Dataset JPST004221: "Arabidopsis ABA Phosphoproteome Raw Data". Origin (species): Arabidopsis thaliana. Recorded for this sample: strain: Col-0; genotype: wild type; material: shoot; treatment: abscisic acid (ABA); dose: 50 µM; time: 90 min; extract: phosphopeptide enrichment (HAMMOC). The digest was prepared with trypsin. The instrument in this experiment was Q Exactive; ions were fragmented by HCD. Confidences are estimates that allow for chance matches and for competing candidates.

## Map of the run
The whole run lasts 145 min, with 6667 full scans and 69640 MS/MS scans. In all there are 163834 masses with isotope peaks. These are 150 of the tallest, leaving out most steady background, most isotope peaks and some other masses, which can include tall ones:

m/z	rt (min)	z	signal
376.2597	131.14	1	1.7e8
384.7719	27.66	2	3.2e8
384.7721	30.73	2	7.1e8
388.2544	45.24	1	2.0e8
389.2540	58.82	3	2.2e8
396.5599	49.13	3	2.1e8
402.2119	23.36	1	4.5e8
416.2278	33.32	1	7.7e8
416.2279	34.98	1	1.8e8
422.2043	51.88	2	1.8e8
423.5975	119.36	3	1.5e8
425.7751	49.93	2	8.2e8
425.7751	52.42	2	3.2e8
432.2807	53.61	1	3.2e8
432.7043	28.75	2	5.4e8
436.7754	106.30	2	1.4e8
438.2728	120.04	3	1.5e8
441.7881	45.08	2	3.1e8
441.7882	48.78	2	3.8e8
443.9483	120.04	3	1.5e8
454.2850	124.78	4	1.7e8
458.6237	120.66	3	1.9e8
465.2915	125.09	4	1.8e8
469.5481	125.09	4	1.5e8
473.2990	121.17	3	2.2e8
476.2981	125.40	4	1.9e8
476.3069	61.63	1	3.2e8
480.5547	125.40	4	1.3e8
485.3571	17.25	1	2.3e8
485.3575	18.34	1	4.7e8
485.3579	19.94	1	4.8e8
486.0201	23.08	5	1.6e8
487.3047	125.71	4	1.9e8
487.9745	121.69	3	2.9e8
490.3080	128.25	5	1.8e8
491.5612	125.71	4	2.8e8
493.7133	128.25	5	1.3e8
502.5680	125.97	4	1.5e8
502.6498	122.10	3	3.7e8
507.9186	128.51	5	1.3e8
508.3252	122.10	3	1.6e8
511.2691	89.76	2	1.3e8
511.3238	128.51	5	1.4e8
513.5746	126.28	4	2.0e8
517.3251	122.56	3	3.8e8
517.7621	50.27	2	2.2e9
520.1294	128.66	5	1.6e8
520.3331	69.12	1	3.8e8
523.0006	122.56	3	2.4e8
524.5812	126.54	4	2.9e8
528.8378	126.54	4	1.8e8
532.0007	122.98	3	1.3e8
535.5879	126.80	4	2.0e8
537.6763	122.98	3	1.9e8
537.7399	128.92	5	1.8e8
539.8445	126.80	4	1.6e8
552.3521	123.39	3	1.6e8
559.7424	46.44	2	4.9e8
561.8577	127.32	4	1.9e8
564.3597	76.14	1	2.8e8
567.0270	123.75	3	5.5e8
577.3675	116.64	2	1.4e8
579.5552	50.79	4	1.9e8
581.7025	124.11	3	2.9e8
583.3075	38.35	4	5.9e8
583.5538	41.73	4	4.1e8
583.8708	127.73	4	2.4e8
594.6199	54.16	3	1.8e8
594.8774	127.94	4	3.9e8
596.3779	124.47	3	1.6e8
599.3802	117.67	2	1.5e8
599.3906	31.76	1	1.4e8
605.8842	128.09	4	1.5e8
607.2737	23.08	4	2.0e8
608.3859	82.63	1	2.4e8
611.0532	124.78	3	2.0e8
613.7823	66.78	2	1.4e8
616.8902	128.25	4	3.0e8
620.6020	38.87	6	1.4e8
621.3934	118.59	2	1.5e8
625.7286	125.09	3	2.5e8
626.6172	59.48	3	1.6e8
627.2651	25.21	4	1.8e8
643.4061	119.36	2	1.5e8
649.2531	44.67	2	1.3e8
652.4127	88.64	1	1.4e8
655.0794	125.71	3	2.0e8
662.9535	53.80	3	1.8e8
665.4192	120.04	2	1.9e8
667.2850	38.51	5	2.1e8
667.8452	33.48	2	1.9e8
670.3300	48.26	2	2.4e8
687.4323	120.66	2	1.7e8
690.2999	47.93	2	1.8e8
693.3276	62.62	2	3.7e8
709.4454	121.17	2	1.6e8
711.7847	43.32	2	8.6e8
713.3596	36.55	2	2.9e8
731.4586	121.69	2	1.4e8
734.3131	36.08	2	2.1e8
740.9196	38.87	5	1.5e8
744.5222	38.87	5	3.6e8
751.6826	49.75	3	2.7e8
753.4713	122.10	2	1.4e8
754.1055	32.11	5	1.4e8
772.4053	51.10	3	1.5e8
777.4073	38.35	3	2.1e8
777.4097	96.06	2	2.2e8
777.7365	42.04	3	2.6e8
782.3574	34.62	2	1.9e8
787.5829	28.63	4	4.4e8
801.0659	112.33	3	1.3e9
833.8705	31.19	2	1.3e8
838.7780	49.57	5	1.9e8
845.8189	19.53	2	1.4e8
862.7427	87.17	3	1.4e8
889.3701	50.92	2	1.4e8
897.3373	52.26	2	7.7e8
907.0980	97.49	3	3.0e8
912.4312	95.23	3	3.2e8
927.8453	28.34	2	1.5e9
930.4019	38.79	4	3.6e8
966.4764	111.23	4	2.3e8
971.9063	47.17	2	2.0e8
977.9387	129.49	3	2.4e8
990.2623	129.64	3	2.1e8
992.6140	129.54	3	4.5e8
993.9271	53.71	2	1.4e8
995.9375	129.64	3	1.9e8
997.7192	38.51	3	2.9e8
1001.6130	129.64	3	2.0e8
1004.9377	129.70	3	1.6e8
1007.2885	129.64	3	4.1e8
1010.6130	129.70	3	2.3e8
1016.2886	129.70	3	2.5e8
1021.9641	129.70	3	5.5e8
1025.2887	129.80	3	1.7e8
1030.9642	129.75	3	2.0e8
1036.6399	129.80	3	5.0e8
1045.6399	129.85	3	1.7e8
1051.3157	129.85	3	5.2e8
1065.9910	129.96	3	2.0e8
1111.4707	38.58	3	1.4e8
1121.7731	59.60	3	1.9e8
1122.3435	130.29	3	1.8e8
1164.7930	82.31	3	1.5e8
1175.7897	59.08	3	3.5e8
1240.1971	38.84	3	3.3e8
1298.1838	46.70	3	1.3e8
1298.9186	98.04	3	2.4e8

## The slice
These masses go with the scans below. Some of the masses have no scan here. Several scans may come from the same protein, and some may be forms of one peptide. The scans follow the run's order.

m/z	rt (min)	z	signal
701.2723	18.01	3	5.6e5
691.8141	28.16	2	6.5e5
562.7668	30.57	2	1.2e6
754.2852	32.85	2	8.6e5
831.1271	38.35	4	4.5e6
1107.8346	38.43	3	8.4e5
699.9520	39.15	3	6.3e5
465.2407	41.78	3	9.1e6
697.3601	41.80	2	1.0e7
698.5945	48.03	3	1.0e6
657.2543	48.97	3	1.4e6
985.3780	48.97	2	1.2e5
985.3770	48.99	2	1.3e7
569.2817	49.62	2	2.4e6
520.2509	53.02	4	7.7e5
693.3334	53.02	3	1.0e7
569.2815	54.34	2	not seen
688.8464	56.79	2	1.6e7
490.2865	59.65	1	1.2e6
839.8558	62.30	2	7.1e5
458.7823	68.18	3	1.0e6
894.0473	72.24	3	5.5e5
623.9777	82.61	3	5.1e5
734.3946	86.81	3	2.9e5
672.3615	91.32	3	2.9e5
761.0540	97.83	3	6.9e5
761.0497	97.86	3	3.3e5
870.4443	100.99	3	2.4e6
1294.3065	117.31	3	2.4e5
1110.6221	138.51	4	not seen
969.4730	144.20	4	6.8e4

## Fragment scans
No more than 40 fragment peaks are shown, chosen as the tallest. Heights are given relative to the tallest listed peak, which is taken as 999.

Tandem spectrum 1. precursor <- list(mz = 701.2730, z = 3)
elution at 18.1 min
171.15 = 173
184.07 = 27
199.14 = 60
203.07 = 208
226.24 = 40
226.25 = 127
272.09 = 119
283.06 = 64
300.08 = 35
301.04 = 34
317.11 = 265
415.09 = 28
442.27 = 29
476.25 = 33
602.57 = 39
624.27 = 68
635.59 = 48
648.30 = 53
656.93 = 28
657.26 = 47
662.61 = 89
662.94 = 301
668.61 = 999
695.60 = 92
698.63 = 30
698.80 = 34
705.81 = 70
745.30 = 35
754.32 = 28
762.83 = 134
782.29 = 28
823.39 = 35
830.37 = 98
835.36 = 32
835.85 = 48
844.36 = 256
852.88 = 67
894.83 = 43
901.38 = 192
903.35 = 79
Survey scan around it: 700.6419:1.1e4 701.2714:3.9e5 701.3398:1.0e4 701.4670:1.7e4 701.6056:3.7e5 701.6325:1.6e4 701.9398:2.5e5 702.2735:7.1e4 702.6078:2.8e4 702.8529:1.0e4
Putative peptide: VVKDHEDKDNDDGGYNS(+79.97)D - 0.99
Protein: Thioredoxin superfamily protein (At5g14240, Q9LYA5)
Peak annotations: [(668.61, "prec-H3PO4+++"), (317.11, "y3-H3PO4"), (844.36, "b15++"), (203.07, "y2-H3PO4"), (901.38, "b16++"), (171.15, "a2"), (762.83, "b14++"), (695.60, "prec-NH3+++"), (903.35, "y16-H3PO4++"), (705.81, "b12++"), (199.14, "b2"), (648.30, "b11++"), (835.85, "b15-NH3++"), (823.39, "b7"), (301.04, "y2"), (476.25, "b8++"), (835.36, "b15-H2O++"), (442.27, "b4"), (754.32, "b14-NH3++"), (415.09, "y3")]

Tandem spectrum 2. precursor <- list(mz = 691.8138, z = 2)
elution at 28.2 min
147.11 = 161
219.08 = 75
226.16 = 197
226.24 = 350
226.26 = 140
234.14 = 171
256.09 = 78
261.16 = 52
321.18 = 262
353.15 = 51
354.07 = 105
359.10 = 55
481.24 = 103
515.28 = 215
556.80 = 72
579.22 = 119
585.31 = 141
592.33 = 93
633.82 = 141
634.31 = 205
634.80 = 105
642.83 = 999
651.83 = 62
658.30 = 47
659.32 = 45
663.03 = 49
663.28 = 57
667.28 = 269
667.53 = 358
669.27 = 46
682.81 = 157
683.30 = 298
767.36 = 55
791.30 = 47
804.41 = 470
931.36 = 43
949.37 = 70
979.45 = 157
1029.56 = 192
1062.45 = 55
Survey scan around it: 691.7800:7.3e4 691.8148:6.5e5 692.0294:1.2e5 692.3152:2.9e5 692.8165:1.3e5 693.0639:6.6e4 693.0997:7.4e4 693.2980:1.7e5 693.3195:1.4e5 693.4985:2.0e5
Putative peptide: RPPC(+47.98)WNM(+15.99)LSSK - 0.35
Protein: Zinc finger CCCH domain-containing protein 40 (At3g21810, Q93XW7), if the peptide is right
Peak annotations: [(683.30, "prec-NH3++"), (321.18, "y3"), (234.14, "y2"), (147.11, "y1"), (682.81, "prec-H2O++"), (949.37, "b7"), (1062.45, "b8"), (931.36, "b7-H2O")]

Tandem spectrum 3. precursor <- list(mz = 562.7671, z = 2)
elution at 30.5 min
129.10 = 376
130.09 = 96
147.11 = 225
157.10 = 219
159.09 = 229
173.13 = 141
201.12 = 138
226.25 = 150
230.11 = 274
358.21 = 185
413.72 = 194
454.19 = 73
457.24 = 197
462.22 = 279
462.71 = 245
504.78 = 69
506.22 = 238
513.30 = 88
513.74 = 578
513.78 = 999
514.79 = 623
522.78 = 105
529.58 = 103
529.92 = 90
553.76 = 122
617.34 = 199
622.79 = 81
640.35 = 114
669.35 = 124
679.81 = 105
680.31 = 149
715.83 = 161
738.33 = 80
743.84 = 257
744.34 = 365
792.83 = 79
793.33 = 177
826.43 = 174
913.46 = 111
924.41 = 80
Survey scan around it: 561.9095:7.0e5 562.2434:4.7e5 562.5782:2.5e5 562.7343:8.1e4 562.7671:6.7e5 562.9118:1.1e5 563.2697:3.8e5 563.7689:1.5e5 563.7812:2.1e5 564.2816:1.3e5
Putative peptide: LSWGRS(+79.97)PNK - 0.99
Protein: Polyadenylate-binding protein RBP47A (RBP47A, F4I3B3) (or a close relative)
Peak annotations: [(513.78, "prec-H3PO4++"), (129.10, "y1-H2O"), (462.71, "y7++"), (506.22, "y8++"), (159.09, "immonium W"), (147.11, "y1"), (457.24, "y8-H3PO4++"), (413.72, "y7-H3PO4++"), (358.21, "y3"), (826.43, "y7-H3PO4"), (173.13, "a2"), (201.12, "b2"), (669.35, "b6-H3PO4"), (553.76, "prec-H2O++"), (640.35, "y6-H3PO4"), (913.46, "y8-H3PO4"), (130.09, "y1-NH3"), (924.41, "y7"), (738.33, "y6"), (454.19, "y7-NH3++")]

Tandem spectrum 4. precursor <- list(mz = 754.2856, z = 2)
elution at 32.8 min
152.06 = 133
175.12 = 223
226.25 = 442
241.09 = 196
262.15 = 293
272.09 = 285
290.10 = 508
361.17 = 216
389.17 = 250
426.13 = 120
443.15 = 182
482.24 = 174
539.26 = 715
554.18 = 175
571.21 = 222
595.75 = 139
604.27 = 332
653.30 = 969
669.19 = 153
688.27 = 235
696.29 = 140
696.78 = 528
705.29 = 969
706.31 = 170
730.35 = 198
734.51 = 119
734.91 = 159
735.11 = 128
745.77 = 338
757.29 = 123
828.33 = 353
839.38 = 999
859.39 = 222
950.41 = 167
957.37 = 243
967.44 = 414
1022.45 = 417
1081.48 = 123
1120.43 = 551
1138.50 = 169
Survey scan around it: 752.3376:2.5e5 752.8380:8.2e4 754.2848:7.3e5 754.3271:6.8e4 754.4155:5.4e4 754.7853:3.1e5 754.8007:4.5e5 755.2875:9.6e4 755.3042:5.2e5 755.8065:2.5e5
Putative peptide: SDS(+79.97)GNQWNGGYSR - 0.70; alternatively S(+79.97)DSGNQWNGGYSR - 0.25
Protein: Polyadenylate-binding protein RBP47A (RBP47A, F4I3B3)
Peak annotations (best match): [(839.38, "y7"), (653.30, "y6"), (705.29, "prec-H3PO4++"), (539.26, "y5"), (967.44, "y8"), (745.77, "prec-NH3++"), (604.27, "y11-H3PO4++"), (262.15, "y2"), (272.09, "b3-H3PO4"), (175.12, "y1"), (571.21, "b6-H3PO4"), (443.15, "b5-H3PO4"), (482.24, "y4"), (1138.50, "y10"), (950.41, "y8-NH3"), (669.19, "b6"), (757.29, "b7-H3PO4"), (1081.48, "y9")]

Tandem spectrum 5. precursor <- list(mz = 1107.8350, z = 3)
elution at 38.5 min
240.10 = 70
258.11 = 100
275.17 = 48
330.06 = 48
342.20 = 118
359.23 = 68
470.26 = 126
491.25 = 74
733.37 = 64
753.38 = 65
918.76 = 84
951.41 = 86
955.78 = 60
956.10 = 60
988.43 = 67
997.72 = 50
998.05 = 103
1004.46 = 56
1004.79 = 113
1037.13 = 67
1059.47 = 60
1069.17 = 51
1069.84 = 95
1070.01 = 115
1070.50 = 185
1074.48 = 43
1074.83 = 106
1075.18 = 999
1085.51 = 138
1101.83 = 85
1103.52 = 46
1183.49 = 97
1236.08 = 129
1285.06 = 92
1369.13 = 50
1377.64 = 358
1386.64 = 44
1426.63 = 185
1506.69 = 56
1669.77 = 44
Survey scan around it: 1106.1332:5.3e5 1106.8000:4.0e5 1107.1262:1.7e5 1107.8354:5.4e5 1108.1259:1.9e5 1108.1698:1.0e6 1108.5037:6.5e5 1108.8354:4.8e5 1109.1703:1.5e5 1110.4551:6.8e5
Putative peptide: LVEQPGEPAKEDEDEESKKPAS(+79.97)DEISEQK - 0.85
Protein: Polynucleotide 3'-phosphatase ZDP (ZDP, Q84JE8)
Peak annotations: [(1075.18, "prec-H3PO4+++"), (1377.64, "y25-H3PO4++"), (1070.50, "b19++ 13C"), (1426.63, "y25++"), (1085.51, "y10-H3PO4"), (1236.08, "y22-H3PO4++"), (470.26, "b4"), (342.20, "b3"), (1070.01, "b19++"), (258.11, "internal EQ"), (1183.49, "y10"), (1285.06, "y22++"), (1101.83, "prec-H2O+++"), (491.25, "y4"), (240.10, "internal EQ-H2O"), (753.38, "b7"), (733.37, "y6"), (275.17, "y2")]

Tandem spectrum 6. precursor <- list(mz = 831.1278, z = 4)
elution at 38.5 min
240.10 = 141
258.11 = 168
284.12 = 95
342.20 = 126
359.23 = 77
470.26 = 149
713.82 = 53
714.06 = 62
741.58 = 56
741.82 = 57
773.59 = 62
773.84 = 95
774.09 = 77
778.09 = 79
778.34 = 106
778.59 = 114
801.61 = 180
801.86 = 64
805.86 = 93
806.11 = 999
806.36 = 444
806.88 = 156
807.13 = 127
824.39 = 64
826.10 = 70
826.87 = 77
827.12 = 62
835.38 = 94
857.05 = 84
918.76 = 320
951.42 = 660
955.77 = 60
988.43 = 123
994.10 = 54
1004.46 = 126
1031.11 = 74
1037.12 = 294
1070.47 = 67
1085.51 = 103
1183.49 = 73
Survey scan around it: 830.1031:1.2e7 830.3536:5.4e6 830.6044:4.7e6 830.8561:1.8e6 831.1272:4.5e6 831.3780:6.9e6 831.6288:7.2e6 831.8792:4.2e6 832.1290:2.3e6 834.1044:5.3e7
Putative peptide: LVEQPGEPAKEDEDEESKKPASDEIS(+79.97)EQK - 0.45; alternatively LVEQPGEPAKEDEDEESKKPAS(+79.97)DEISEQK - 0.15
Protein: Polynucleotide 3'-phosphatase ZDP (ZDP, Q84JE8), if the peptide is right
Peak annotations (best match): [(951.42, "y25+++"), (1037.12, "y27+++"), (470.26, "b4"), (342.20, "b3"), (778.59, "y27++++ 13C2"), (778.34, "y27++++ 13C"), (1085.51, "y10-H3PO4"), (284.12, "internal PGE"), (857.05, "y22+++"), (778.09, "y27++++"), (826.87, "prec-NH3++++"), (1183.49, "y10"), (827.12, "prec-NH3++++ 13C"), (994.10, "y26+++")]

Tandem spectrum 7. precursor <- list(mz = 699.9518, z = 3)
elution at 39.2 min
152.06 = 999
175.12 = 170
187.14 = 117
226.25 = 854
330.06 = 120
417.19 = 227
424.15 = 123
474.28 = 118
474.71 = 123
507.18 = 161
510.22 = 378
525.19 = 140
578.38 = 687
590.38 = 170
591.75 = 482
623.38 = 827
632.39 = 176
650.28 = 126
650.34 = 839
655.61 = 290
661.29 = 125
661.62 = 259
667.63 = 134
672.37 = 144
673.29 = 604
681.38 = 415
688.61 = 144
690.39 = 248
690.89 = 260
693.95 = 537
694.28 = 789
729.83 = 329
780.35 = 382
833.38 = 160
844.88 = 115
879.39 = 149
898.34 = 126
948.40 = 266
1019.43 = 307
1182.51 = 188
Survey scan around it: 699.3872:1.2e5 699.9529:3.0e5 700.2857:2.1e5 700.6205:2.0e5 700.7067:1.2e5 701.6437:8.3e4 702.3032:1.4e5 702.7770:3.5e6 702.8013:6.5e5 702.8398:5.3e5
Putative peptide: QNS(+79.97)ETLYYADDEDGNRK - 0.99
Protein: RING-type domain-containing protein (AN1_LOCUS7867, A0A654EU98)
Peak annotations: [(694.28, "prec-NH3+++"), (673.29, "y11++"), (693.95, "prec-H2O+++"), (591.75, "y10++"), (780.35, "y13++"), (510.22, "y9++"), (729.83, "y12++"), (1019.43, "y9"), (948.40, "y8"), (417.19, "y7++"), (1182.51, "y10"), (833.38, "y7"), (879.39, "y15-H3PO4++"), (898.34, "b7-H2O"), (474.71, "y8++"), (474.28, "y4"), (844.88, "y14++")]

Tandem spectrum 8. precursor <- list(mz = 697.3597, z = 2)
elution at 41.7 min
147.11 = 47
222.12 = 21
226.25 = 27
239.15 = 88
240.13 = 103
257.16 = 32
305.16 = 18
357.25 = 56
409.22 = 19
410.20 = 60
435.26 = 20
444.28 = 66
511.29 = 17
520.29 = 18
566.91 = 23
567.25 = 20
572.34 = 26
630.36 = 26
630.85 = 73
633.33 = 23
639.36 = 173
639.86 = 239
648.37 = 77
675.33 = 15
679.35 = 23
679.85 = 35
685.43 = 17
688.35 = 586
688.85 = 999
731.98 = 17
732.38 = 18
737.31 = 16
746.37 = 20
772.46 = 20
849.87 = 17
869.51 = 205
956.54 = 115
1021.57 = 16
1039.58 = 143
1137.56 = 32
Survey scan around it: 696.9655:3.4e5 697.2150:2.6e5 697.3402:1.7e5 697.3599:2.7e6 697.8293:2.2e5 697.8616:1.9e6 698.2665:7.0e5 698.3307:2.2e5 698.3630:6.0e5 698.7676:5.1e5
Putative peptide: QKT(+79.97)SPSLQSPLK - 0.90; alternatively QKTS(+79.97)PSLQSPLK - 0.05
Protein: Serine/threonine protein phosphatase 2A regulatory subunit B''alpha (B''ALPHA, Q9XGR4)
Peak annotations (best match): [(688.85, "prec-NH3++"), (688.35, "prec-H2O++"), (869.51, "y8"), (1039.58, "y10-H3PO4"), (956.54, "y9"), (240.13, "b2-NH3"), (239.15, "b2-H2O"), (648.37, "prec-H3PO4++"), (444.28, "y4"), (357.25, "y3"), (147.11, "y1"), (257.16, "b2"), (1137.56, "y10"), (572.34, "y5"), (633.33, "y11++"), (772.46, "y7"), (435.26, "y8++"), (520.29, "y10-H3PO4++"), (685.43, "y6")]

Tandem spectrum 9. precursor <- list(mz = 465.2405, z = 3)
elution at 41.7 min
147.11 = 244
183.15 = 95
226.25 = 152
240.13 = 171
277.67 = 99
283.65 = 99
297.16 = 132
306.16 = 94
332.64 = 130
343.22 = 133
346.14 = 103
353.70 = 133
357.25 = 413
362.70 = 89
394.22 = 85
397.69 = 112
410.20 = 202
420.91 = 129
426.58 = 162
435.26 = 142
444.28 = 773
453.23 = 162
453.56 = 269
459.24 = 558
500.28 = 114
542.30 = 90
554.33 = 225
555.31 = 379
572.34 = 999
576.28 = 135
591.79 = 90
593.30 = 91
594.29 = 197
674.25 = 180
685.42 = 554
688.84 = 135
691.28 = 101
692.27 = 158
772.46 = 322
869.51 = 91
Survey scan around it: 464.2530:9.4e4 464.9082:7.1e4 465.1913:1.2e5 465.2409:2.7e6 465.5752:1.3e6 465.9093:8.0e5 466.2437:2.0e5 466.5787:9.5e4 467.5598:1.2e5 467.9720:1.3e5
Same neutral mass as scan 8, in a different charge state and at about the same time. A modification may sit on another residue here, which would move the fragments between the two sites. Shared peaks include that scan's y1, y3, y4, y5, y6, y7, y8 and y8++.
Putative peptide: QKTS(+79.97)PSLQSPLK - 0.80; alternatively QKT(+79.97)SPSLQSPLK - 0.20
Protein: Serine/threonine protein phosphatase 2A regulatory subunit B''alpha (B''ALPHA, Q9XGR4)
Peak annotations (best match): [(572.34, "y5"), (444.28, "y4"), (459.24, "prec-H2O+++"), (685.42, "y6"), (357.25, "y3"), (555.31, "y5-NH3"), (772.46, "y7"), (147.11, "y1"), (554.33, "y5-H2O"), (240.13, "b2-NH3"), (692.27, "b6-NH3"), (435.26, "y8++"), (343.22, "y6++"), (346.14, "b6-H2O++"), (691.28, "b6-H2O"), (277.67, "y5-H2O++"), (306.16, "b6-H3PO4++"), (869.51, "y8"), (362.70, "b7-H3PO4++")]

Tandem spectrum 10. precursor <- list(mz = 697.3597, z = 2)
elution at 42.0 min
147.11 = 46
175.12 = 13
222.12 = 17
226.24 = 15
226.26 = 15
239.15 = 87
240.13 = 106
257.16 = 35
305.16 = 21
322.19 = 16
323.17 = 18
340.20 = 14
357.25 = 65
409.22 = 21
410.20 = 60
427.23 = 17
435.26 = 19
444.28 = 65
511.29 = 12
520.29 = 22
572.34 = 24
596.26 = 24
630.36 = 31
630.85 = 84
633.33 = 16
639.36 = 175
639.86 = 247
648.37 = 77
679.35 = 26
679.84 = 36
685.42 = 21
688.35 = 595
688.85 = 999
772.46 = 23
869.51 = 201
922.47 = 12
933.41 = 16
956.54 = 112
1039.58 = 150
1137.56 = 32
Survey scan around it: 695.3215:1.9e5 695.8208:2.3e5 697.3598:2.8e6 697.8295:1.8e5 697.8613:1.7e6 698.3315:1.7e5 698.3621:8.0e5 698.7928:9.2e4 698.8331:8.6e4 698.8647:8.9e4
The same precursor as scan 8 and at about the same time. Recurring here: scan 8's y5, y6, y7, y8, y8++, y9, y10 and y11++.
Putative peptide: QKT(+79.97)SPSLQSPLK - 0.95; alternatively QKTS(+79.97)PSLQSPLK - 0.05
Protein: Serine/threonine protein phosphatase 2A regulatory subunit B''alpha (B''ALPHA, Q9XGR4)
Peak annotations (best match): [(688.85, "prec-NH3++"), (688.35, "prec-H2O++"), (869.51, "y8"), (1039.58, "y10-H3PO4"), (956.54, "y9"), (240.13, "b2-NH3"), (239.15, "b2-H2O"), (648.37, "prec-H3PO4++"), (357.25, "y3"), (444.28, "y4"), (147.11, "y1"), (257.16, "b2"), (1137.56, "y10"), (572.34, "y5"), (772.46, "y7"), (520.29, "y10-H3PO4++"), (685.42, "y6"), (435.26, "y8++"), (427.23, "b4-H3PO4"), (633.33, "y11++"), (933.41, "b8-NH3"), (340.20, "b3-H3PO4")]

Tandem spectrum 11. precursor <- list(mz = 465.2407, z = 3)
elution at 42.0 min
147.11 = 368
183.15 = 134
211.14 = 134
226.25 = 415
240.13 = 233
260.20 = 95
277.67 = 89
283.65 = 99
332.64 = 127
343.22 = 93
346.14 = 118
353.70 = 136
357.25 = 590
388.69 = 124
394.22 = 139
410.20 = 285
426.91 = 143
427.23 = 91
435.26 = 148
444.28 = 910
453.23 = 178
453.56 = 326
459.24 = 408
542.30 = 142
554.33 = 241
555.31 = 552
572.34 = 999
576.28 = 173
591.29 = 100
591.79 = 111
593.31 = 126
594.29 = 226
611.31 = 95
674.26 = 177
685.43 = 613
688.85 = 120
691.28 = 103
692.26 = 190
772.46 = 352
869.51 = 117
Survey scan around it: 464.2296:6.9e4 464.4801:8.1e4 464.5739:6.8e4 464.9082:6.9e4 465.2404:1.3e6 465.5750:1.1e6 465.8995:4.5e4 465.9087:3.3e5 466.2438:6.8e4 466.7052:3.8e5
The same neutral mass as scan 8, at another charge and at about the same time. A modification may sit on another residue here, which would move the fragments between the two sites. Shared peaks include that scan's y1, y3, y4, y5, y6, y7, y8 and y8++.
Putative peptide: QKTS(+79.97)PSLQSPLK - 0.75; alternatively QKT(+79.97)SPSLQSPLK - 0.20
Protein: Serine/threonine protein phosphatase 2A regulatory subunit B''alpha (B''ALPHA, Q9XGR4)
Peak annotations (best match): [(572.34, "y5"), (444.28, "y4"), (685.43, "y6"), (357.25, "y3"), (555.31, "y5-NH3"), (459.24, "prec-H2O+++"), (147.11, "y1"), (772.46, "y7"), (554.33, "y5-H2O"), (240.13, "b2-NH3"), (692.26, "b6-NH3"), (435.26, "y8++"), (211.14, "internal PL"), (183.15, "internal PL-CO"), (346.14, "b6-H2O++"), (869.51, "y8"), (691.28, "b6-H2O"), (260.20, "y2"), (611.31, "b6-H3PO4"), (343.22, "y6++"), (427.23, "b4-H3PO4"), (277.67, "y5-H2O++")]

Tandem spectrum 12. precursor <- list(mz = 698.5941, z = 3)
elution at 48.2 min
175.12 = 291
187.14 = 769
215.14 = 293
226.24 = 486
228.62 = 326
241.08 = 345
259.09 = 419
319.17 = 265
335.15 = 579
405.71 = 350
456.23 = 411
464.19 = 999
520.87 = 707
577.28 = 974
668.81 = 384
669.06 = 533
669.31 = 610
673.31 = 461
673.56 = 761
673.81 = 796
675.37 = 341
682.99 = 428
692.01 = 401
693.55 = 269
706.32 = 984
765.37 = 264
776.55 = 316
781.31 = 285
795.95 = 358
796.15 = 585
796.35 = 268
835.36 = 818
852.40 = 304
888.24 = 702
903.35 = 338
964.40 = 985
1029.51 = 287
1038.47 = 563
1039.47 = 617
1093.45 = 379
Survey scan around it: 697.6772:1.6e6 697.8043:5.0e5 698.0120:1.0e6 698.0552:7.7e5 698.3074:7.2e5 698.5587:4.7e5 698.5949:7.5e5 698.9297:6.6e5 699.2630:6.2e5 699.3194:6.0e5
Putative peptide: DSKS(+79.97)DC(+57.02)DLEEEEIEC(+57.02)R - 0.60; alternatively DS(+79.97)KSDC(+57.02)DLEEEEIEC(+57.02)R - 0.40
Protein: Histone-lysine N-methyltransferase ATX4 (ATX4, Q9SUE7)
Peak annotations (best match): [(464.19, "y3"), (964.40, "y7"), (706.32, "y5"), (577.28, "y4"), (835.36, "y6"), (888.24, "b7"), (335.15, "y2"), (1093.45, "y8"), (903.35, "b8-H3PO4"), (175.12, "y1")]

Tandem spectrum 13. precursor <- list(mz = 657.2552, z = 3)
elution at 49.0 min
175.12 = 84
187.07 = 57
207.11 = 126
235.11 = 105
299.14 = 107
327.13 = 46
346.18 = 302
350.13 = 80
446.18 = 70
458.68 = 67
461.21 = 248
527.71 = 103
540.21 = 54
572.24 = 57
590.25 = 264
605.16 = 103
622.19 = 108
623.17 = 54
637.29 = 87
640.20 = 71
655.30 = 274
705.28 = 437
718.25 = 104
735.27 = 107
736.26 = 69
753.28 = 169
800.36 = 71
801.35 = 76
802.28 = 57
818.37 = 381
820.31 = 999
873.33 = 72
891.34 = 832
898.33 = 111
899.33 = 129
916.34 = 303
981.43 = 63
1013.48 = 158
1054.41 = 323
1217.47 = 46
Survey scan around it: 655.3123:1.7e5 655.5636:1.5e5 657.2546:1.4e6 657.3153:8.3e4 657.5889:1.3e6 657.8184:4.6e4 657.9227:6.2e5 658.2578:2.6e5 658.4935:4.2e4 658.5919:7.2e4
Compared with scan 7, the neutral mass is about 128.09 Da lighter. Moved by the same mass, divided by the ion's charge: scan 7's y4 to 346.18 (y3 here), y7 to 705.28 (y6 here), y8 to 820.31 (y7 here), y9 to 891.34 (y8 here), y9++ to 446.18 (y8++ here).
Putative peptide: QNS(+79.97)ETLYYADDEDGNR - 0.95
Protein: RING-type domain-containing protein (AN1_LOCUS7867, A0A654EU98)
Peak annotations: [(820.31, "y7"), (891.34, "y8"), (705.28, "y6"), (818.37, "b7-H3PO4"), (1054.41, "y9"), (916.34, "b7"), (346.18, "y3"), (655.30, "b6-H3PO4"), (590.25, "y5"), (461.21, "y4"), (753.28, "b6"), (899.33, "b7-NH3"), (207.11, "internal YA-CO"), (898.33, "b7-H2O"), (622.19, "b5-H2O"), (735.27, "b6-H2O"), (299.14, "internal YY-CO"), (235.11, "internal YA"), (527.71, "y9++"), (175.12, "y1"), (350.13, "internal YAD"), (873.33, "y8-H2O"), (640.20, "b5"), (446.18, "y8++"), (981.43, "b8-H3PO4"), (187.07, "internal AD"), (572.24, "y5-H2O"), (623.17, "b5-NH3"), (1217.47, "y10"), (327.13, "internal YY")]

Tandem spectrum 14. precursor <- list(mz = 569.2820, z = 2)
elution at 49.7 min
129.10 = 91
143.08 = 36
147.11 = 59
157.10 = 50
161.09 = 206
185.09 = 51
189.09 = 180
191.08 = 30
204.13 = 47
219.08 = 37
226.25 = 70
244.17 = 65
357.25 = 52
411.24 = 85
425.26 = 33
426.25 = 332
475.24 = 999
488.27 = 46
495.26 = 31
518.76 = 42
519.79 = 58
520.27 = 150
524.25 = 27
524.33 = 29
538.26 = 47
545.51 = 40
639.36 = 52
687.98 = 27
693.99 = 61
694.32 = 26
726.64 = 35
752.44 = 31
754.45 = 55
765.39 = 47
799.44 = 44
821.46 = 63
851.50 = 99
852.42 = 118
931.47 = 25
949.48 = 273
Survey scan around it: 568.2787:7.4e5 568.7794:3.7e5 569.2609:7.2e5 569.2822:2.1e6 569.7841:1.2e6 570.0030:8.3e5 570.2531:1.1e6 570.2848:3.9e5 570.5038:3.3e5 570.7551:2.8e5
Putative peptide: TSPSLQS(+79.97)PLK - 0.99
Protein: Serine/threonine protein phosphatase 2A regulatory subunit B''alpha (B''ALPHA, Q9XGR4)
Peak annotations: [(475.24, "y8++"), (426.25, "y8-H3PO4++"), (949.48, "y8"), (161.09, "a2"), (189.09, "b2"), (852.42, "y7"), (851.50, "y8-H3PO4"), (129.10, "y1-H2O"), (147.11, "y1"), (754.45, "y7-H3PO4"), (357.25, "y3"), (185.09, "internal SP"), (157.10, "internal SP-CO"), (765.39, "y6"), (518.76, "y9++"), (524.25, "y4"), (931.47, "y8-H2O")]

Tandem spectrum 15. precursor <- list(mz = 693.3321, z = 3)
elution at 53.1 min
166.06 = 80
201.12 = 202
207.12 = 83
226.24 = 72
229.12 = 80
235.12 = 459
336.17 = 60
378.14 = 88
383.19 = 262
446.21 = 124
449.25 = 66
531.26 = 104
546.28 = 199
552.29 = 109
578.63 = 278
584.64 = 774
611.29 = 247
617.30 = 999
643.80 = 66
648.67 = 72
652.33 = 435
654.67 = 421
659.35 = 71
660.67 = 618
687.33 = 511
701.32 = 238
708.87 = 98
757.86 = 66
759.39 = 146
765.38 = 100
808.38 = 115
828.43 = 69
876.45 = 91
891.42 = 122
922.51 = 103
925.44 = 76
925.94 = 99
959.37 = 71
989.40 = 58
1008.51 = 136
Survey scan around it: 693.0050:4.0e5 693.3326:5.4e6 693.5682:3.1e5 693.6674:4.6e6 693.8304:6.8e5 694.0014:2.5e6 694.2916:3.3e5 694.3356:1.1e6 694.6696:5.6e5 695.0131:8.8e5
Putative peptide: EVPHTLPTTLGS(+79.97)PHQNNR - 0.90
Protein: Calcium-transporting ATPase (AT9943_LOCUS11640, A0A7G2EQT2)
Peak annotations: [(617.30, "y16+++"), (660.67, "prec-H3PO4+++"), (687.33, "prec-H2O+++"), (235.12, "internal PH"), (652.33, "y12-H3PO4++"), (383.19, "y6++"), (701.32, "y12++"), (201.12, "a2"), (759.39, "y14-H3PO4++"), (446.21, "y8-H3PO4++"), (891.42, "y8-H3PO4"), (808.38, "y14++"), (531.26, "y4"), (765.38, "y6"), (925.94, "y16++ 13C"), (708.87, "y13-H3PO4++"), (876.45, "y16-H3PO4++"), (207.12, "internal PH-CO"), (229.12, "b2"), (925.44, "y16++"), (659.35, "b6-H2O"), (757.86, "y13++"), (449.25, "internal PHTL"), (336.17, "internal PHT"), (989.40, "y8")]

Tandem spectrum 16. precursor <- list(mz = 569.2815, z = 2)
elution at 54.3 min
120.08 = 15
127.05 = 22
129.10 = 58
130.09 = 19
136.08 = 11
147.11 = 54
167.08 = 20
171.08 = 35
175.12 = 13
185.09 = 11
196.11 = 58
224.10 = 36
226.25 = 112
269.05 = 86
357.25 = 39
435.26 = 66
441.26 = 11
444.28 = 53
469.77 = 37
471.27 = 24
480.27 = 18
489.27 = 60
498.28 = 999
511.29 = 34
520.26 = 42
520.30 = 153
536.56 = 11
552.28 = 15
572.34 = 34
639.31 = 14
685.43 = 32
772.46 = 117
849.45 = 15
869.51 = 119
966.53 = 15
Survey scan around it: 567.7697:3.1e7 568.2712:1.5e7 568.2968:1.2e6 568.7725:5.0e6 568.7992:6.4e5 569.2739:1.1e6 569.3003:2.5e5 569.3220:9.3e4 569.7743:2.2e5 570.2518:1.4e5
Against scan 8, this peptide measures about 256.16 Da lighter. The peaks in common include that scan's y1, y3, y4, y5, y6, y7, y8 and y8++.
Putative peptide: TS(+79.97)PSLQSPLK - 0.98
Protein: Serine/threonine protein phosphatase 2A regulatory subunit B''alpha (B''ALPHA, Q9XGR4)
Peak annotations: [(520.30, "prec-H3PO4++"), (869.51, "y8"), (772.46, "y7"), (269.05, "b2"), (435.26, "y8++"), (129.10, "y1-H2O"), (147.11, "y1"), (444.28, "y4"), (357.25, "y3"), (469.77, "y9-H3PO4++"), (171.08, "b2-H3PO4"), (572.34, "y5"), (685.43, "y6"), (130.09, "y1-NH3")]

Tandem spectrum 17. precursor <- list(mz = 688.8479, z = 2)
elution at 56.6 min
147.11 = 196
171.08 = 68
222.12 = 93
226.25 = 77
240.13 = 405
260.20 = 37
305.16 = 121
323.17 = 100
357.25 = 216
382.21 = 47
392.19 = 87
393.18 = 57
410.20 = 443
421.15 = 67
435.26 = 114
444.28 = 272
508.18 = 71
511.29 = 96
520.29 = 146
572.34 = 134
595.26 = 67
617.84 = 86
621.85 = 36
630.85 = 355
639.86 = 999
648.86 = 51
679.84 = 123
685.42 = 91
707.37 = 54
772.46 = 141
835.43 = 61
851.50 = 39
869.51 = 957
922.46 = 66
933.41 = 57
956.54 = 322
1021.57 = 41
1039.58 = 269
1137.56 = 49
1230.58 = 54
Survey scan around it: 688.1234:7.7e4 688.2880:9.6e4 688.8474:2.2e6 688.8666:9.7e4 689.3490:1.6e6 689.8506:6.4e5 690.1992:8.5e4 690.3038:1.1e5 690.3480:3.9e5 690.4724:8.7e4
Relative to scan 8, this peptide measures about 17.02 Da lighter. Recurring here: that scan's y4, y5, y6, y7, y8, y8++, y9 and y10. Shifted by that mass: scan 8's b2 to 240.13.
Putative peptide: (-17.03)-QKT(+79.97)SPSLQSPLK - 0.98
Protein: Serine/threonine protein phosphatase 2A regulatory subunit B''alpha (B''ALPHA, Q9XGR4)
Peak annotations: [(639.86, "prec-H3PO4++"), (869.51, "y8"), (410.20, "b4-H3PO4"), (240.13, "b2"), (956.54, "y9"), (444.28, "y4"), (1039.58, "y10-H3PO4"), (357.25, "y3"), (147.11, "y1"), (520.29, "y10-H3PO4++"), (772.46, "y7"), (572.34, "y5"), (679.84, "prec-H2O++"), (435.26, "y8++"), (323.17, "b3-H3PO4"), (222.12, "b2-H2O"), (685.42, "y6"), (508.18, "b4"), (421.15, "b3"), (922.46, "b9-H3PO4"), (835.43, "b8-H3PO4"), (933.41, "b8"), (1230.58, "b11"), (707.37, "b7-H3PO4"), (1137.56, "y10"), (851.50, "y8-H2O"), (260.20, "y2")]

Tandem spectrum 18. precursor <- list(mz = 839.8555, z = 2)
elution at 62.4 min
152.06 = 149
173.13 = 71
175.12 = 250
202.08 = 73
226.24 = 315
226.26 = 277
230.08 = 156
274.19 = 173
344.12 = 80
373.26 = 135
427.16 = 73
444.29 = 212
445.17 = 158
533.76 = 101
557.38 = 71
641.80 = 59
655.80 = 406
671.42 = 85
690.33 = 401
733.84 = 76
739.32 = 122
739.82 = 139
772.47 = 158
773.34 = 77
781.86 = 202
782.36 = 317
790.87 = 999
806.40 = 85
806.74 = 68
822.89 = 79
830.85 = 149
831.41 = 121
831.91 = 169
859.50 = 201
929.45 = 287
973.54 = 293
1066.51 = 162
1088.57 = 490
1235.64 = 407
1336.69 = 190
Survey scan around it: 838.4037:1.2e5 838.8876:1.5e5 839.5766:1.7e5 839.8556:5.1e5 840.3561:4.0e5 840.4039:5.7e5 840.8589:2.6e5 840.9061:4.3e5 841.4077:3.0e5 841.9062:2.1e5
Putative peptide: NSPS(+79.97)FHGGSGYSVFR - 0.90
Protein: Calmodulin-binding protein 60 G (CBP60G, F4K2R6)
Peak annotations: [(790.87, "prec-H3PO4++"), (690.33, "y13-H3PO4++"), (929.45, "y9"), (175.12, "y1"), (1066.51, "y10"), (830.85, "prec-H2O++"), (739.82, "y13++ 13C"), (739.32, "y13++"), (533.76, "y10++"), (733.84, "y14-H3PO4++"), (202.08, "b2"), (641.80, "y12-H3PO4++")]

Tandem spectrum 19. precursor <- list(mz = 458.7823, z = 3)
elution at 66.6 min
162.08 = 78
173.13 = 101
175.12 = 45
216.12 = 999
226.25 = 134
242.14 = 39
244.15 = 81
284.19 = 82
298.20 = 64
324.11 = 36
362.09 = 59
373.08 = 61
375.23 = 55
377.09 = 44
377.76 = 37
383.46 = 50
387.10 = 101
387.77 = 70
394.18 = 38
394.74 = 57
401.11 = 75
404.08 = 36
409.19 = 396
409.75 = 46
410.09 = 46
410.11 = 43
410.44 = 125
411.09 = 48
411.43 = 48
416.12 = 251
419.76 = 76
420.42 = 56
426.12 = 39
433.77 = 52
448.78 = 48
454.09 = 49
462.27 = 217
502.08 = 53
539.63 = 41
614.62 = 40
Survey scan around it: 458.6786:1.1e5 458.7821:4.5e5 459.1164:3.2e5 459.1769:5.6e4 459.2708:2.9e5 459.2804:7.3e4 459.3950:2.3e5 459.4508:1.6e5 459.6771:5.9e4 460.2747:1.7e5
Putative peptide: unidentified

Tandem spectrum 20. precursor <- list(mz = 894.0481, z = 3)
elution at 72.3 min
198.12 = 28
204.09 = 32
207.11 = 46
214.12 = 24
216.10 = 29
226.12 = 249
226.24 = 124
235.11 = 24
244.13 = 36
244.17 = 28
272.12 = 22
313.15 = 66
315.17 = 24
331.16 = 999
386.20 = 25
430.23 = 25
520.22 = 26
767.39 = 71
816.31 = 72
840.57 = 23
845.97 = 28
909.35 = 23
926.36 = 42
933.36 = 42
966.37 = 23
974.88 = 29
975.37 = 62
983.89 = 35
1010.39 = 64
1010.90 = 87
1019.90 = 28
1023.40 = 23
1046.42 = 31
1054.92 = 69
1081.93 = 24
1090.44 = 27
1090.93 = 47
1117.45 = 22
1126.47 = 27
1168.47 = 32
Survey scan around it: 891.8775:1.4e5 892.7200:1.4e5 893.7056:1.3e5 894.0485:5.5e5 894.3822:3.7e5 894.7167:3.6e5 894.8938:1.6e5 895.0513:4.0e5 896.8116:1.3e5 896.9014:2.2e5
Putative peptide: GQGYNN(+0.98)GYANQDSNM(+15.99)YATAAAAVPGAS - 0.55
Protein: Polyadenylate-binding protein RBP47A (RBP47A, F4I3B3), if the peptide is right
Peak annotations: [(331.16, "y4"), (226.12, "internal PGA"), (313.15, "y4-H2O"), (207.11, "internal YA-CO"), (926.36, "b9"), (244.13, "internal ATA"), (1168.47, "b11"), (216.10, "y3-H2O"), (520.22, "b5"), (430.23, "y5"), (214.12, "internal AAA"), (235.11, "internal YA"), (315.17, "internal ATAA")]

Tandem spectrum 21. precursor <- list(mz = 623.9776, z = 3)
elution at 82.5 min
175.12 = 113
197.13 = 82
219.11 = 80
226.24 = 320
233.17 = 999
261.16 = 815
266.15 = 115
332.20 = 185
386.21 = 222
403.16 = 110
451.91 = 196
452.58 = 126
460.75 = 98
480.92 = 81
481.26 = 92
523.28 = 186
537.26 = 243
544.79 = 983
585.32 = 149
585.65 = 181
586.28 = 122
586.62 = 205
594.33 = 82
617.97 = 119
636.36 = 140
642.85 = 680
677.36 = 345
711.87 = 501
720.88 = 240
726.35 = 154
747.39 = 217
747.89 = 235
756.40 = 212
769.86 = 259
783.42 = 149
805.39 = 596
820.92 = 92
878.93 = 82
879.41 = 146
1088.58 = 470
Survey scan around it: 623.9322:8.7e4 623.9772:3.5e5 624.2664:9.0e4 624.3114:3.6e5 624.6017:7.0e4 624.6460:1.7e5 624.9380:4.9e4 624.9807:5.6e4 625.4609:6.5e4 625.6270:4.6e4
Putative peptide: LFASS(+79.97)PVPAHFLHPNR - 0.99
Protein: Homeodomain-like superfamily protein (T7M13.16, Q9SG82)
Peak annotations: [(233.17, "a2"), (544.79, "y9++"), (261.16, "b2"), (642.85, "y11++"), (805.39, "y14++"), (1088.58, "y9"), (677.36, "y12-H3PO4++"), (769.86, "y13++"), (537.26, "y14+++"), (720.88, "y13-H3PO4++"), (386.21, "y3"), (756.40, "y14-H3PO4++"), (586.62, "y15+++ 13C"), (523.28, "y4"), (332.20, "b3"), (726.35, "y12++"), (783.42, "y6"), (879.41, "b8"), (636.36, "y5"), (586.28, "y15+++"), (617.97, "prec-H2O+++"), (175.12, "y1"), (460.75, "y7++"), (197.13, "internal PV"), (594.33, "y10++"), (219.11, "internal FA")]

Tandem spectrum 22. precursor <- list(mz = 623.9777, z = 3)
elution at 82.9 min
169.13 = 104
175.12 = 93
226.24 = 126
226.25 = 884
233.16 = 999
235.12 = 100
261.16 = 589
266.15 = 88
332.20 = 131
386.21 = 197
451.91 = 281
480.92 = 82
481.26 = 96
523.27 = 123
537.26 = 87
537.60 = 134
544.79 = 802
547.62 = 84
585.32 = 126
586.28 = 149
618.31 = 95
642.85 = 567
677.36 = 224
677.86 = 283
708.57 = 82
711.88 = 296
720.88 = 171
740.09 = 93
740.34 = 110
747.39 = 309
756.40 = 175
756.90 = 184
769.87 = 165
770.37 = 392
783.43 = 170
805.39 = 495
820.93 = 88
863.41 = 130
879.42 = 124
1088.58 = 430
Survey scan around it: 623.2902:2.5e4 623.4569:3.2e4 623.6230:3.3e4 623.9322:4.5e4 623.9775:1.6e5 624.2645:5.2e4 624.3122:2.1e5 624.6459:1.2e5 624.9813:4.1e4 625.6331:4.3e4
Same precursor as scan 21 and at about the same time. The peaks in common include scan 21's y6, y9, y9++, y11++, y13++, y14++, y14+++ and y15+++.
Putative peptide: LFASS(+79.97)PVPAHFLHPNR - 0.99
Protein: Homeodomain-like superfamily protein (T7M13.16, Q9SG82)
Peak annotations: [(233.16, "a2"), (544.79, "y9++"), (261.16, "b2"), (642.85, "y11++"), (805.39, "y14++"), (1088.58, "y9"), (677.86, "y12-H3PO4++ 13C"), (677.36, "y12-H3PO4++"), (386.21, "y3"), (756.90, "y14-H3PO4++ 13C"), (756.40, "y14-H3PO4++"), (720.88, "y13-H3PO4++"), (783.43, "y6"), (769.87, "y13++"), (586.28, "y15+++"), (537.60, "y14+++ 13C"), (332.20, "b3"), (523.27, "y4"), (235.12, "internal HP"), (618.31, "prec-NH3+++"), (175.12, "y1"), (537.26, "y14+++")]

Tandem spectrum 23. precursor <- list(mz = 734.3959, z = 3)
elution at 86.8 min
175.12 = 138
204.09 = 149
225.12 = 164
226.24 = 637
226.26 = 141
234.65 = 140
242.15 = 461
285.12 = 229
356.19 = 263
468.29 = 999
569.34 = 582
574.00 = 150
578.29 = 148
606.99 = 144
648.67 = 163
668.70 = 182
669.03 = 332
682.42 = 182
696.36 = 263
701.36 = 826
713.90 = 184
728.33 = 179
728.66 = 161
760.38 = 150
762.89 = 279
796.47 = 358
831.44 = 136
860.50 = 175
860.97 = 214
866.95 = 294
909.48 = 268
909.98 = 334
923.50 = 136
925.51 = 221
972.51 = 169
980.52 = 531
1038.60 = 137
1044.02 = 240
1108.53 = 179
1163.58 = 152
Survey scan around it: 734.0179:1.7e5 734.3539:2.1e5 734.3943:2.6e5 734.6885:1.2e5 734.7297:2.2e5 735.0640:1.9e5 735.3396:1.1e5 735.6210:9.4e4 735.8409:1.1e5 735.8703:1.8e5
Putative peptide: LQNLAGQHSDVLENLTPPVR - 0.99
Protein: Nucleosome assembly protein 1;2 (NAP1;2, Q9ZUP3)
Peak annotations: [(468.29, "y4"), (569.34, "y5"), (980.52, "y18++"), (242.15, "b2"), (796.47, "y7"), (866.95, "y16++"), (356.19, "b3"), (925.51, "y8"), (682.42, "y6"), (225.12, "b2-NH3"), (1163.58, "b11"), (760.38, "b14++"), (234.65, "y4++"), (175.12, "y1"), (1038.60, "y9"), (831.44, "y15++"), (923.50, "y17++")]

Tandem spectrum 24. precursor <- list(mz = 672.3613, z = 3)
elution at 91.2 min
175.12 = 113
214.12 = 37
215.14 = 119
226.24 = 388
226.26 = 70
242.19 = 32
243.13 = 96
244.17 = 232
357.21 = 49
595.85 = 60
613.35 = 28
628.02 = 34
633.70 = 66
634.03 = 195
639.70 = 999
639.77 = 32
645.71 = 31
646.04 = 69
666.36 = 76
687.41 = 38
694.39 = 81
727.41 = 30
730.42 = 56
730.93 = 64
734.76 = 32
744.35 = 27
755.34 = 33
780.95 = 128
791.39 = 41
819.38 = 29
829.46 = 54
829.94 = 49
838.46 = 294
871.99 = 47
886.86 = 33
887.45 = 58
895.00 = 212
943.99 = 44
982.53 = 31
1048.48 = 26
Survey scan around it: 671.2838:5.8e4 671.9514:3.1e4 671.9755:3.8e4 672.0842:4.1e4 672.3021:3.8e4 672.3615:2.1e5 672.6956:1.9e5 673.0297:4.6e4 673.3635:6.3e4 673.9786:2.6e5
Putative peptide: KLDTSLS(+79.97)INLRPPPIDR - 0.45; alternatively KLDTS(+79.97)LSINLRPPPIDR - 0.40
Protein: Protein STRUBBELIG-RECEPTOR FAMILY 6 (SRF6, Q9C8M9)
Peak annotations (best match): [(639.70, "prec-H3PO4+++"), (838.46, "y15-H3PO4++"), (895.00, "y16-H3PO4++"), (780.95, "y14-H3PO4++"), (175.12, "y1"), (694.39, "y6"), (666.36, "prec-H2O+++"), (730.93, "y13-H3PO4++ 13C"), (595.85, "y10++"), (887.45, "y15++"), (730.42, "y13-H3PO4++"), (357.21, "b3"), (829.94, "y14++"), (871.99, "b16-H3PO4++"), (943.99, "y16++"), (242.19, "b2")]

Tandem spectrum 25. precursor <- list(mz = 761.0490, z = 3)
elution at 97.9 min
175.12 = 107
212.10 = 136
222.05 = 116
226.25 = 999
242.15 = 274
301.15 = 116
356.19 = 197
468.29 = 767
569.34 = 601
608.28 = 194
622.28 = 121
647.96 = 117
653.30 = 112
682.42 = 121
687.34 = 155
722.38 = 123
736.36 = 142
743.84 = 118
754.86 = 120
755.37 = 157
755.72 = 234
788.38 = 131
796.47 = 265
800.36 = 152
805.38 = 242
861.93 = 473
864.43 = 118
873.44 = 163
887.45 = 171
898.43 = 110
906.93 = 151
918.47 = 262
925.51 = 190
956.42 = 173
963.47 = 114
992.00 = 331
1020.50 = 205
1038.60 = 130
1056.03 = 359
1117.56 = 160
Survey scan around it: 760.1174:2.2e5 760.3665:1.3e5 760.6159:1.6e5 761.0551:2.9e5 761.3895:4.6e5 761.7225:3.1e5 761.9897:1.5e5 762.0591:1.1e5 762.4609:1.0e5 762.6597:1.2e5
Compared with scan 23, this peptide measures about 79.96 Da heavier. Shared peaks include that scan's b3, y1, y4, y5, y6, y7, y8 and y9. Shifted by that mass, divided by the ion's charge: scan 23's b14++ to 800.36, y16++ to 906.93, y17++ to 963.47, y18++ to 1020.50.
Putative peptide: LQNLAGQHS(+79.97)DVLENLTPPVR - 0.99
Protein: Nucleosome assembly protein 1;2 (NAP1;2, Q9ZUP3)
Peak annotations: [(468.29, "y4"), (569.34, "y5"), (242.15, "b2"), (796.47, "y7"), (1020.50, "y18++"), (356.19, "b3"), (925.51, "y8"), (755.37, "prec-NH3+++"), (800.36, "b14++"), (906.93, "y16++"), (1038.60, "y9"), (682.42, "y6"), (622.28, "b11++"), (963.47, "y17++"), (898.43, "b16-H2O++"), (175.12, "y1")]

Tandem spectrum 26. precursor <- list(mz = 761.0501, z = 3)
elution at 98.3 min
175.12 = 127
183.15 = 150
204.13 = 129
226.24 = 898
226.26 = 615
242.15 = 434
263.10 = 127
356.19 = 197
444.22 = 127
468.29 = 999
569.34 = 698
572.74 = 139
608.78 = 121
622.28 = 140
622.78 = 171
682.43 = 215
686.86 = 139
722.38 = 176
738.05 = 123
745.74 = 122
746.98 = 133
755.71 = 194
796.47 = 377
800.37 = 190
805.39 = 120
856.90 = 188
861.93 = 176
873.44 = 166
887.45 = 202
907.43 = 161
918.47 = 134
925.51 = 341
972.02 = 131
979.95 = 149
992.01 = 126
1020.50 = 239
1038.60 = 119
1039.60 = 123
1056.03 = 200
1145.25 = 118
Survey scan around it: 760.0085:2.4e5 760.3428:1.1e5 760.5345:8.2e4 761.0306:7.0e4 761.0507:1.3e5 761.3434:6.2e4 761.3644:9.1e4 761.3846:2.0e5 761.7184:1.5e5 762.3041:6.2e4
The same precursor as scan 25 and at about the same time. The peaks in common include scan 25's y1, y4, y5, y6, y7, y8, y9 and y18++.
Putative peptide: LQNLAGQHS(+79.97)DVLENLTPPVR - 0.99
Protein: Nucleosome assembly protein 1;2 (NAP1;2, Q9ZUP3)
Peak annotations: [(468.29, "y4"), (569.34, "y5"), (242.15, "b2"), (796.47, "y7"), (925.51, "y8"), (1020.50, "y18++"), (682.43, "y6"), (356.19, "b3"), (800.37, "b14++"), (856.90, "b15++"), (622.78, "b11++ 13C"), (907.43, "b16++"), (622.28, "b11++"), (572.74, "b10++"), (175.12, "y1"), (1039.60, "y9 13C"), (1038.60, "y9")]

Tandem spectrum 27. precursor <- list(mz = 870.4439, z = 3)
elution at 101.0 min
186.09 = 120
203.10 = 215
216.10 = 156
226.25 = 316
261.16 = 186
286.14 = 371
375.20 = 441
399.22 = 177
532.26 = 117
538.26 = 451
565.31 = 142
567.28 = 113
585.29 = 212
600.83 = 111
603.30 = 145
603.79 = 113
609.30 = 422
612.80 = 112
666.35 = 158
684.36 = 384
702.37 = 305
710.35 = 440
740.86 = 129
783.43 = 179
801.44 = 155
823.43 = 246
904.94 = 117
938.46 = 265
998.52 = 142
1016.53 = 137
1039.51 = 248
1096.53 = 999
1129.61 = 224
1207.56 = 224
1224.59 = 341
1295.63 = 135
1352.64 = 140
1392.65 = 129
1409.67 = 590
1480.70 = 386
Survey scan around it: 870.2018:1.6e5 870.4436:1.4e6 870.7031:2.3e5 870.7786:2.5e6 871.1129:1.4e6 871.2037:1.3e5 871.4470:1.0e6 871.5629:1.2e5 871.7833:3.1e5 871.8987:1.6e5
Putative peptide: not identified

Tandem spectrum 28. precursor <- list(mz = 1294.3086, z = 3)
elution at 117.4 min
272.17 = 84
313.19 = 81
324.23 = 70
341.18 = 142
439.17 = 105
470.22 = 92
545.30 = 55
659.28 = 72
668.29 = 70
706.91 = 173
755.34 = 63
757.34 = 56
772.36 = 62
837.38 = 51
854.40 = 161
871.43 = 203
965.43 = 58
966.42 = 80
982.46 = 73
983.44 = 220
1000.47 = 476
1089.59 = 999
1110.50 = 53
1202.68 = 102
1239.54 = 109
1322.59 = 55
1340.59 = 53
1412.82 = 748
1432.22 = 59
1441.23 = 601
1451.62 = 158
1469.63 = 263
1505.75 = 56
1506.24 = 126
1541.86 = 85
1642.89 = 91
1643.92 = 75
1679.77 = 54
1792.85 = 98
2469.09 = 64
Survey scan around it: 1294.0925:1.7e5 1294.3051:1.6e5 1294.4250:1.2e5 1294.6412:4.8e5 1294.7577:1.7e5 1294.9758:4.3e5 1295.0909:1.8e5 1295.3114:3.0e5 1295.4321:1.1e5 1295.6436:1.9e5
Putative peptide: NNNSTQLVEPPSIVNDEEEETEPLLPVEFTLVER - 0.90
Protein: GCN5-related N-acetyltransferase 2, chloroplastic (NSI, Q7X9V3)
Peak annotations: [(1089.59, "y9"), (1412.82, "y12"), (1441.23, "y25++"), (1000.47, "b9"), (983.44, "b9-NH3"), (871.43, "b8"), (706.91, "y12++"), (854.40, "b8-NH3"), (1202.68, "y10"), (1642.89, "y14"), (1541.86, "y13"), (982.46, "b9-H2O"), (659.28, "b6"), (324.23, "internal PLL"), (2469.09, "b22"), (755.34, "b7-NH3"), (772.36, "b7"), (1432.22, "y25-H2O++"), (1505.75, "y26++"), (545.30, "y9++")]

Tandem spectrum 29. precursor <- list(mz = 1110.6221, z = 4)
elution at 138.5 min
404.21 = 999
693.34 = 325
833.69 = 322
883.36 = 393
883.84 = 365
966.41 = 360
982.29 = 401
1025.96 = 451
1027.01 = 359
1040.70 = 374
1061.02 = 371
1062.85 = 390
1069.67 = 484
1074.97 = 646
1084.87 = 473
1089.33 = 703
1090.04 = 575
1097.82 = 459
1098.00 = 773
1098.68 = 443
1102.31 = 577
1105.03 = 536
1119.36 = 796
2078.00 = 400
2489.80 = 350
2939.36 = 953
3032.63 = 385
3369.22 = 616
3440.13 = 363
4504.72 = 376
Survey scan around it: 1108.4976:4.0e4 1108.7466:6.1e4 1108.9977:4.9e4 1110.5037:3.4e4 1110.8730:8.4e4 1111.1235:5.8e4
Putative peptide: no peptide assigned

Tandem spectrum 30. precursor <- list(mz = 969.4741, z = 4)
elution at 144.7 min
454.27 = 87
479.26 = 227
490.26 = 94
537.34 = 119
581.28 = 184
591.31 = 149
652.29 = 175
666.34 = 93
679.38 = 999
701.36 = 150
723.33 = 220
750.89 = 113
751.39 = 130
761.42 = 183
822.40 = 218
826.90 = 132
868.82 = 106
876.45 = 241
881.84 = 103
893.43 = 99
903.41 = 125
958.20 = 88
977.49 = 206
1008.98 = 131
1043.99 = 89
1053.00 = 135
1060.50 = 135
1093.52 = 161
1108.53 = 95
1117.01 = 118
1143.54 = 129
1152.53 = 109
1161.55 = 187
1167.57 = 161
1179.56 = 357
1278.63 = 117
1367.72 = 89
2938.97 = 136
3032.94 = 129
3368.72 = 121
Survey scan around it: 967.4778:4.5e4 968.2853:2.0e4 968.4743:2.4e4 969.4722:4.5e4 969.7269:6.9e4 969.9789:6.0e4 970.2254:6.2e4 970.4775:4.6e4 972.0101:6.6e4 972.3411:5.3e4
Putative peptide: unassigned

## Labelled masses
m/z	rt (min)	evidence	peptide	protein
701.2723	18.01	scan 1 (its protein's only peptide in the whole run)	VVKDHEDKDNDDGGYNS(+79.97)D	Thioredoxin superfamily protein (Q9LYA5) (rests on one peptide)
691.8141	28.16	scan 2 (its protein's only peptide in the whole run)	RPPC(+47.98)WNM(+15.99)LSSK (only a guess)	At3g21810, if the peptide is right (rests on one peptide)
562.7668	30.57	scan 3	LSWGRS(+79.97)PNK	RBP47A (or a close relative)
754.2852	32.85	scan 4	SDS(+79.97)GNQWNGGYSR (site uncertain)	RBP47A
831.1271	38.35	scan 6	LVEQPGEPAKEDEDEESKKPASDEIS(+79.97)EQK (only a guess)	ZDP, if the peptide is right
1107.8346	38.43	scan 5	LVEQPGEPAKEDEDEESKKPAS(+79.97)DEISEQK	ZDP
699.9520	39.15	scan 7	QNS(+79.97)ETLYYADDEDGNRK	RING-type domain-containing protein (A0A654EU98)
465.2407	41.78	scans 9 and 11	QKTS(+79.97)PSLQSPLK (site uncertain)	B''ALPHA
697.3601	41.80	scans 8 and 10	QKT(+79.97)SPSLQSPLK (site uncertain)	B''ALPHA
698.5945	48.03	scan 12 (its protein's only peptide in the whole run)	DSKS(+79.97)DC(+57.02)DLEEEEIEC(+57.02)R (site uncertain)	ATX4 (rests on one peptide)
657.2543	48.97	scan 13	QNS(+79.97)ETLYYADDEDGNR	RING-type domain-containing protein (A0A654EU98)
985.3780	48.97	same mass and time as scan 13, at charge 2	QNS(+79.97)ETLYYADDEDGNR	RING-type domain-containing protein (A0A654EU98)
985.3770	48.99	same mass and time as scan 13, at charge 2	QNS(+79.97)ETLYYADDEDGNR	RING-type domain-containing protein (A0A654EU98)
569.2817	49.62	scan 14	TSPSLQS(+79.97)PLK	B''ALPHA
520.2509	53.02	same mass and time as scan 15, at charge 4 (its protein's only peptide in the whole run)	EVPHTLPTTLGS(+79.97)PHQNNR	Calcium-transporting ATPase (A0A7G2EQT2) (rests on one peptide)
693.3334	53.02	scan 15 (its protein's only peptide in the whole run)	EVPHTLPTTLGS(+79.97)PHQNNR	Calcium-transporting ATPase (A0A7G2EQT2) (rests on one peptide)
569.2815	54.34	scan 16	TS(+79.97)PSLQSPLK	B''ALPHA
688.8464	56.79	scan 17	(-17.03)-QKT(+79.97)SPSLQSPLK	B''ALPHA
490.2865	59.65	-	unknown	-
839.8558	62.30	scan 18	NSPS(+79.97)FHGGSGYSVFR	CBP60G
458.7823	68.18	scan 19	unknown	-
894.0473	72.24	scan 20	GQGYNN(+0.98)GYANQDSNM(+15.99)YATAAAAVPGAS (uncertain)	RBP47A, if the peptide is right
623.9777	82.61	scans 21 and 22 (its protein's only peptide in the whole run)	LFASS(+79.97)PVPAHFLHPNR	T7M13.16 (rests on one peptide)
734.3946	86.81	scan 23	LQNLAGQHSDVLENLTPPVR	NAP1;2
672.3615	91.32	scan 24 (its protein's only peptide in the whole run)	KLDTSLS(+79.97)INLRPPPIDR (site uncertain)	SRF6 (rests on one peptide)
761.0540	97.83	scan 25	LQNLAGQHS(+79.97)DVLENLTPPVR	NAP1;2
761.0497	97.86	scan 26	LQNLAGQHS(+79.97)DVLENLTPPVR	NAP1;2
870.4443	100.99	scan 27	unknown	-
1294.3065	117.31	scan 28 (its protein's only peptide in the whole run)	NNNSTQLVEPPSIVNDEEEETEPLLPVEFTLVER	NSI (rests on one peptide)
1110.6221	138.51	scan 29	unknown	-
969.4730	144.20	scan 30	unknown	-

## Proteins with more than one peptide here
- Scans 3 and 4: 2 peptides of Polyadenylate-binding protein RBP47A (RBP47A, F4I3B3). These scans cover residues 394-402 and 406-418 of its 445 residues. 1 of the peptides could also come from a close relative. Scan 20 may belong here too.
- Scans 7 and 13: 2 peptides of RING-type domain-containing protein (AN1_LOCUS7867, A0A654EU98). These scans cover residues 231-247 of its 611 residues.
- Scans 8, 9, 10, 11, 14, 16 and 17: 2 peptides of Serine/threonine protein phosphatase 2A regulatory subunit B''alpha (B''ALPHA, Q9XGR4). These scans cover residues 107-118 of its 538 residues.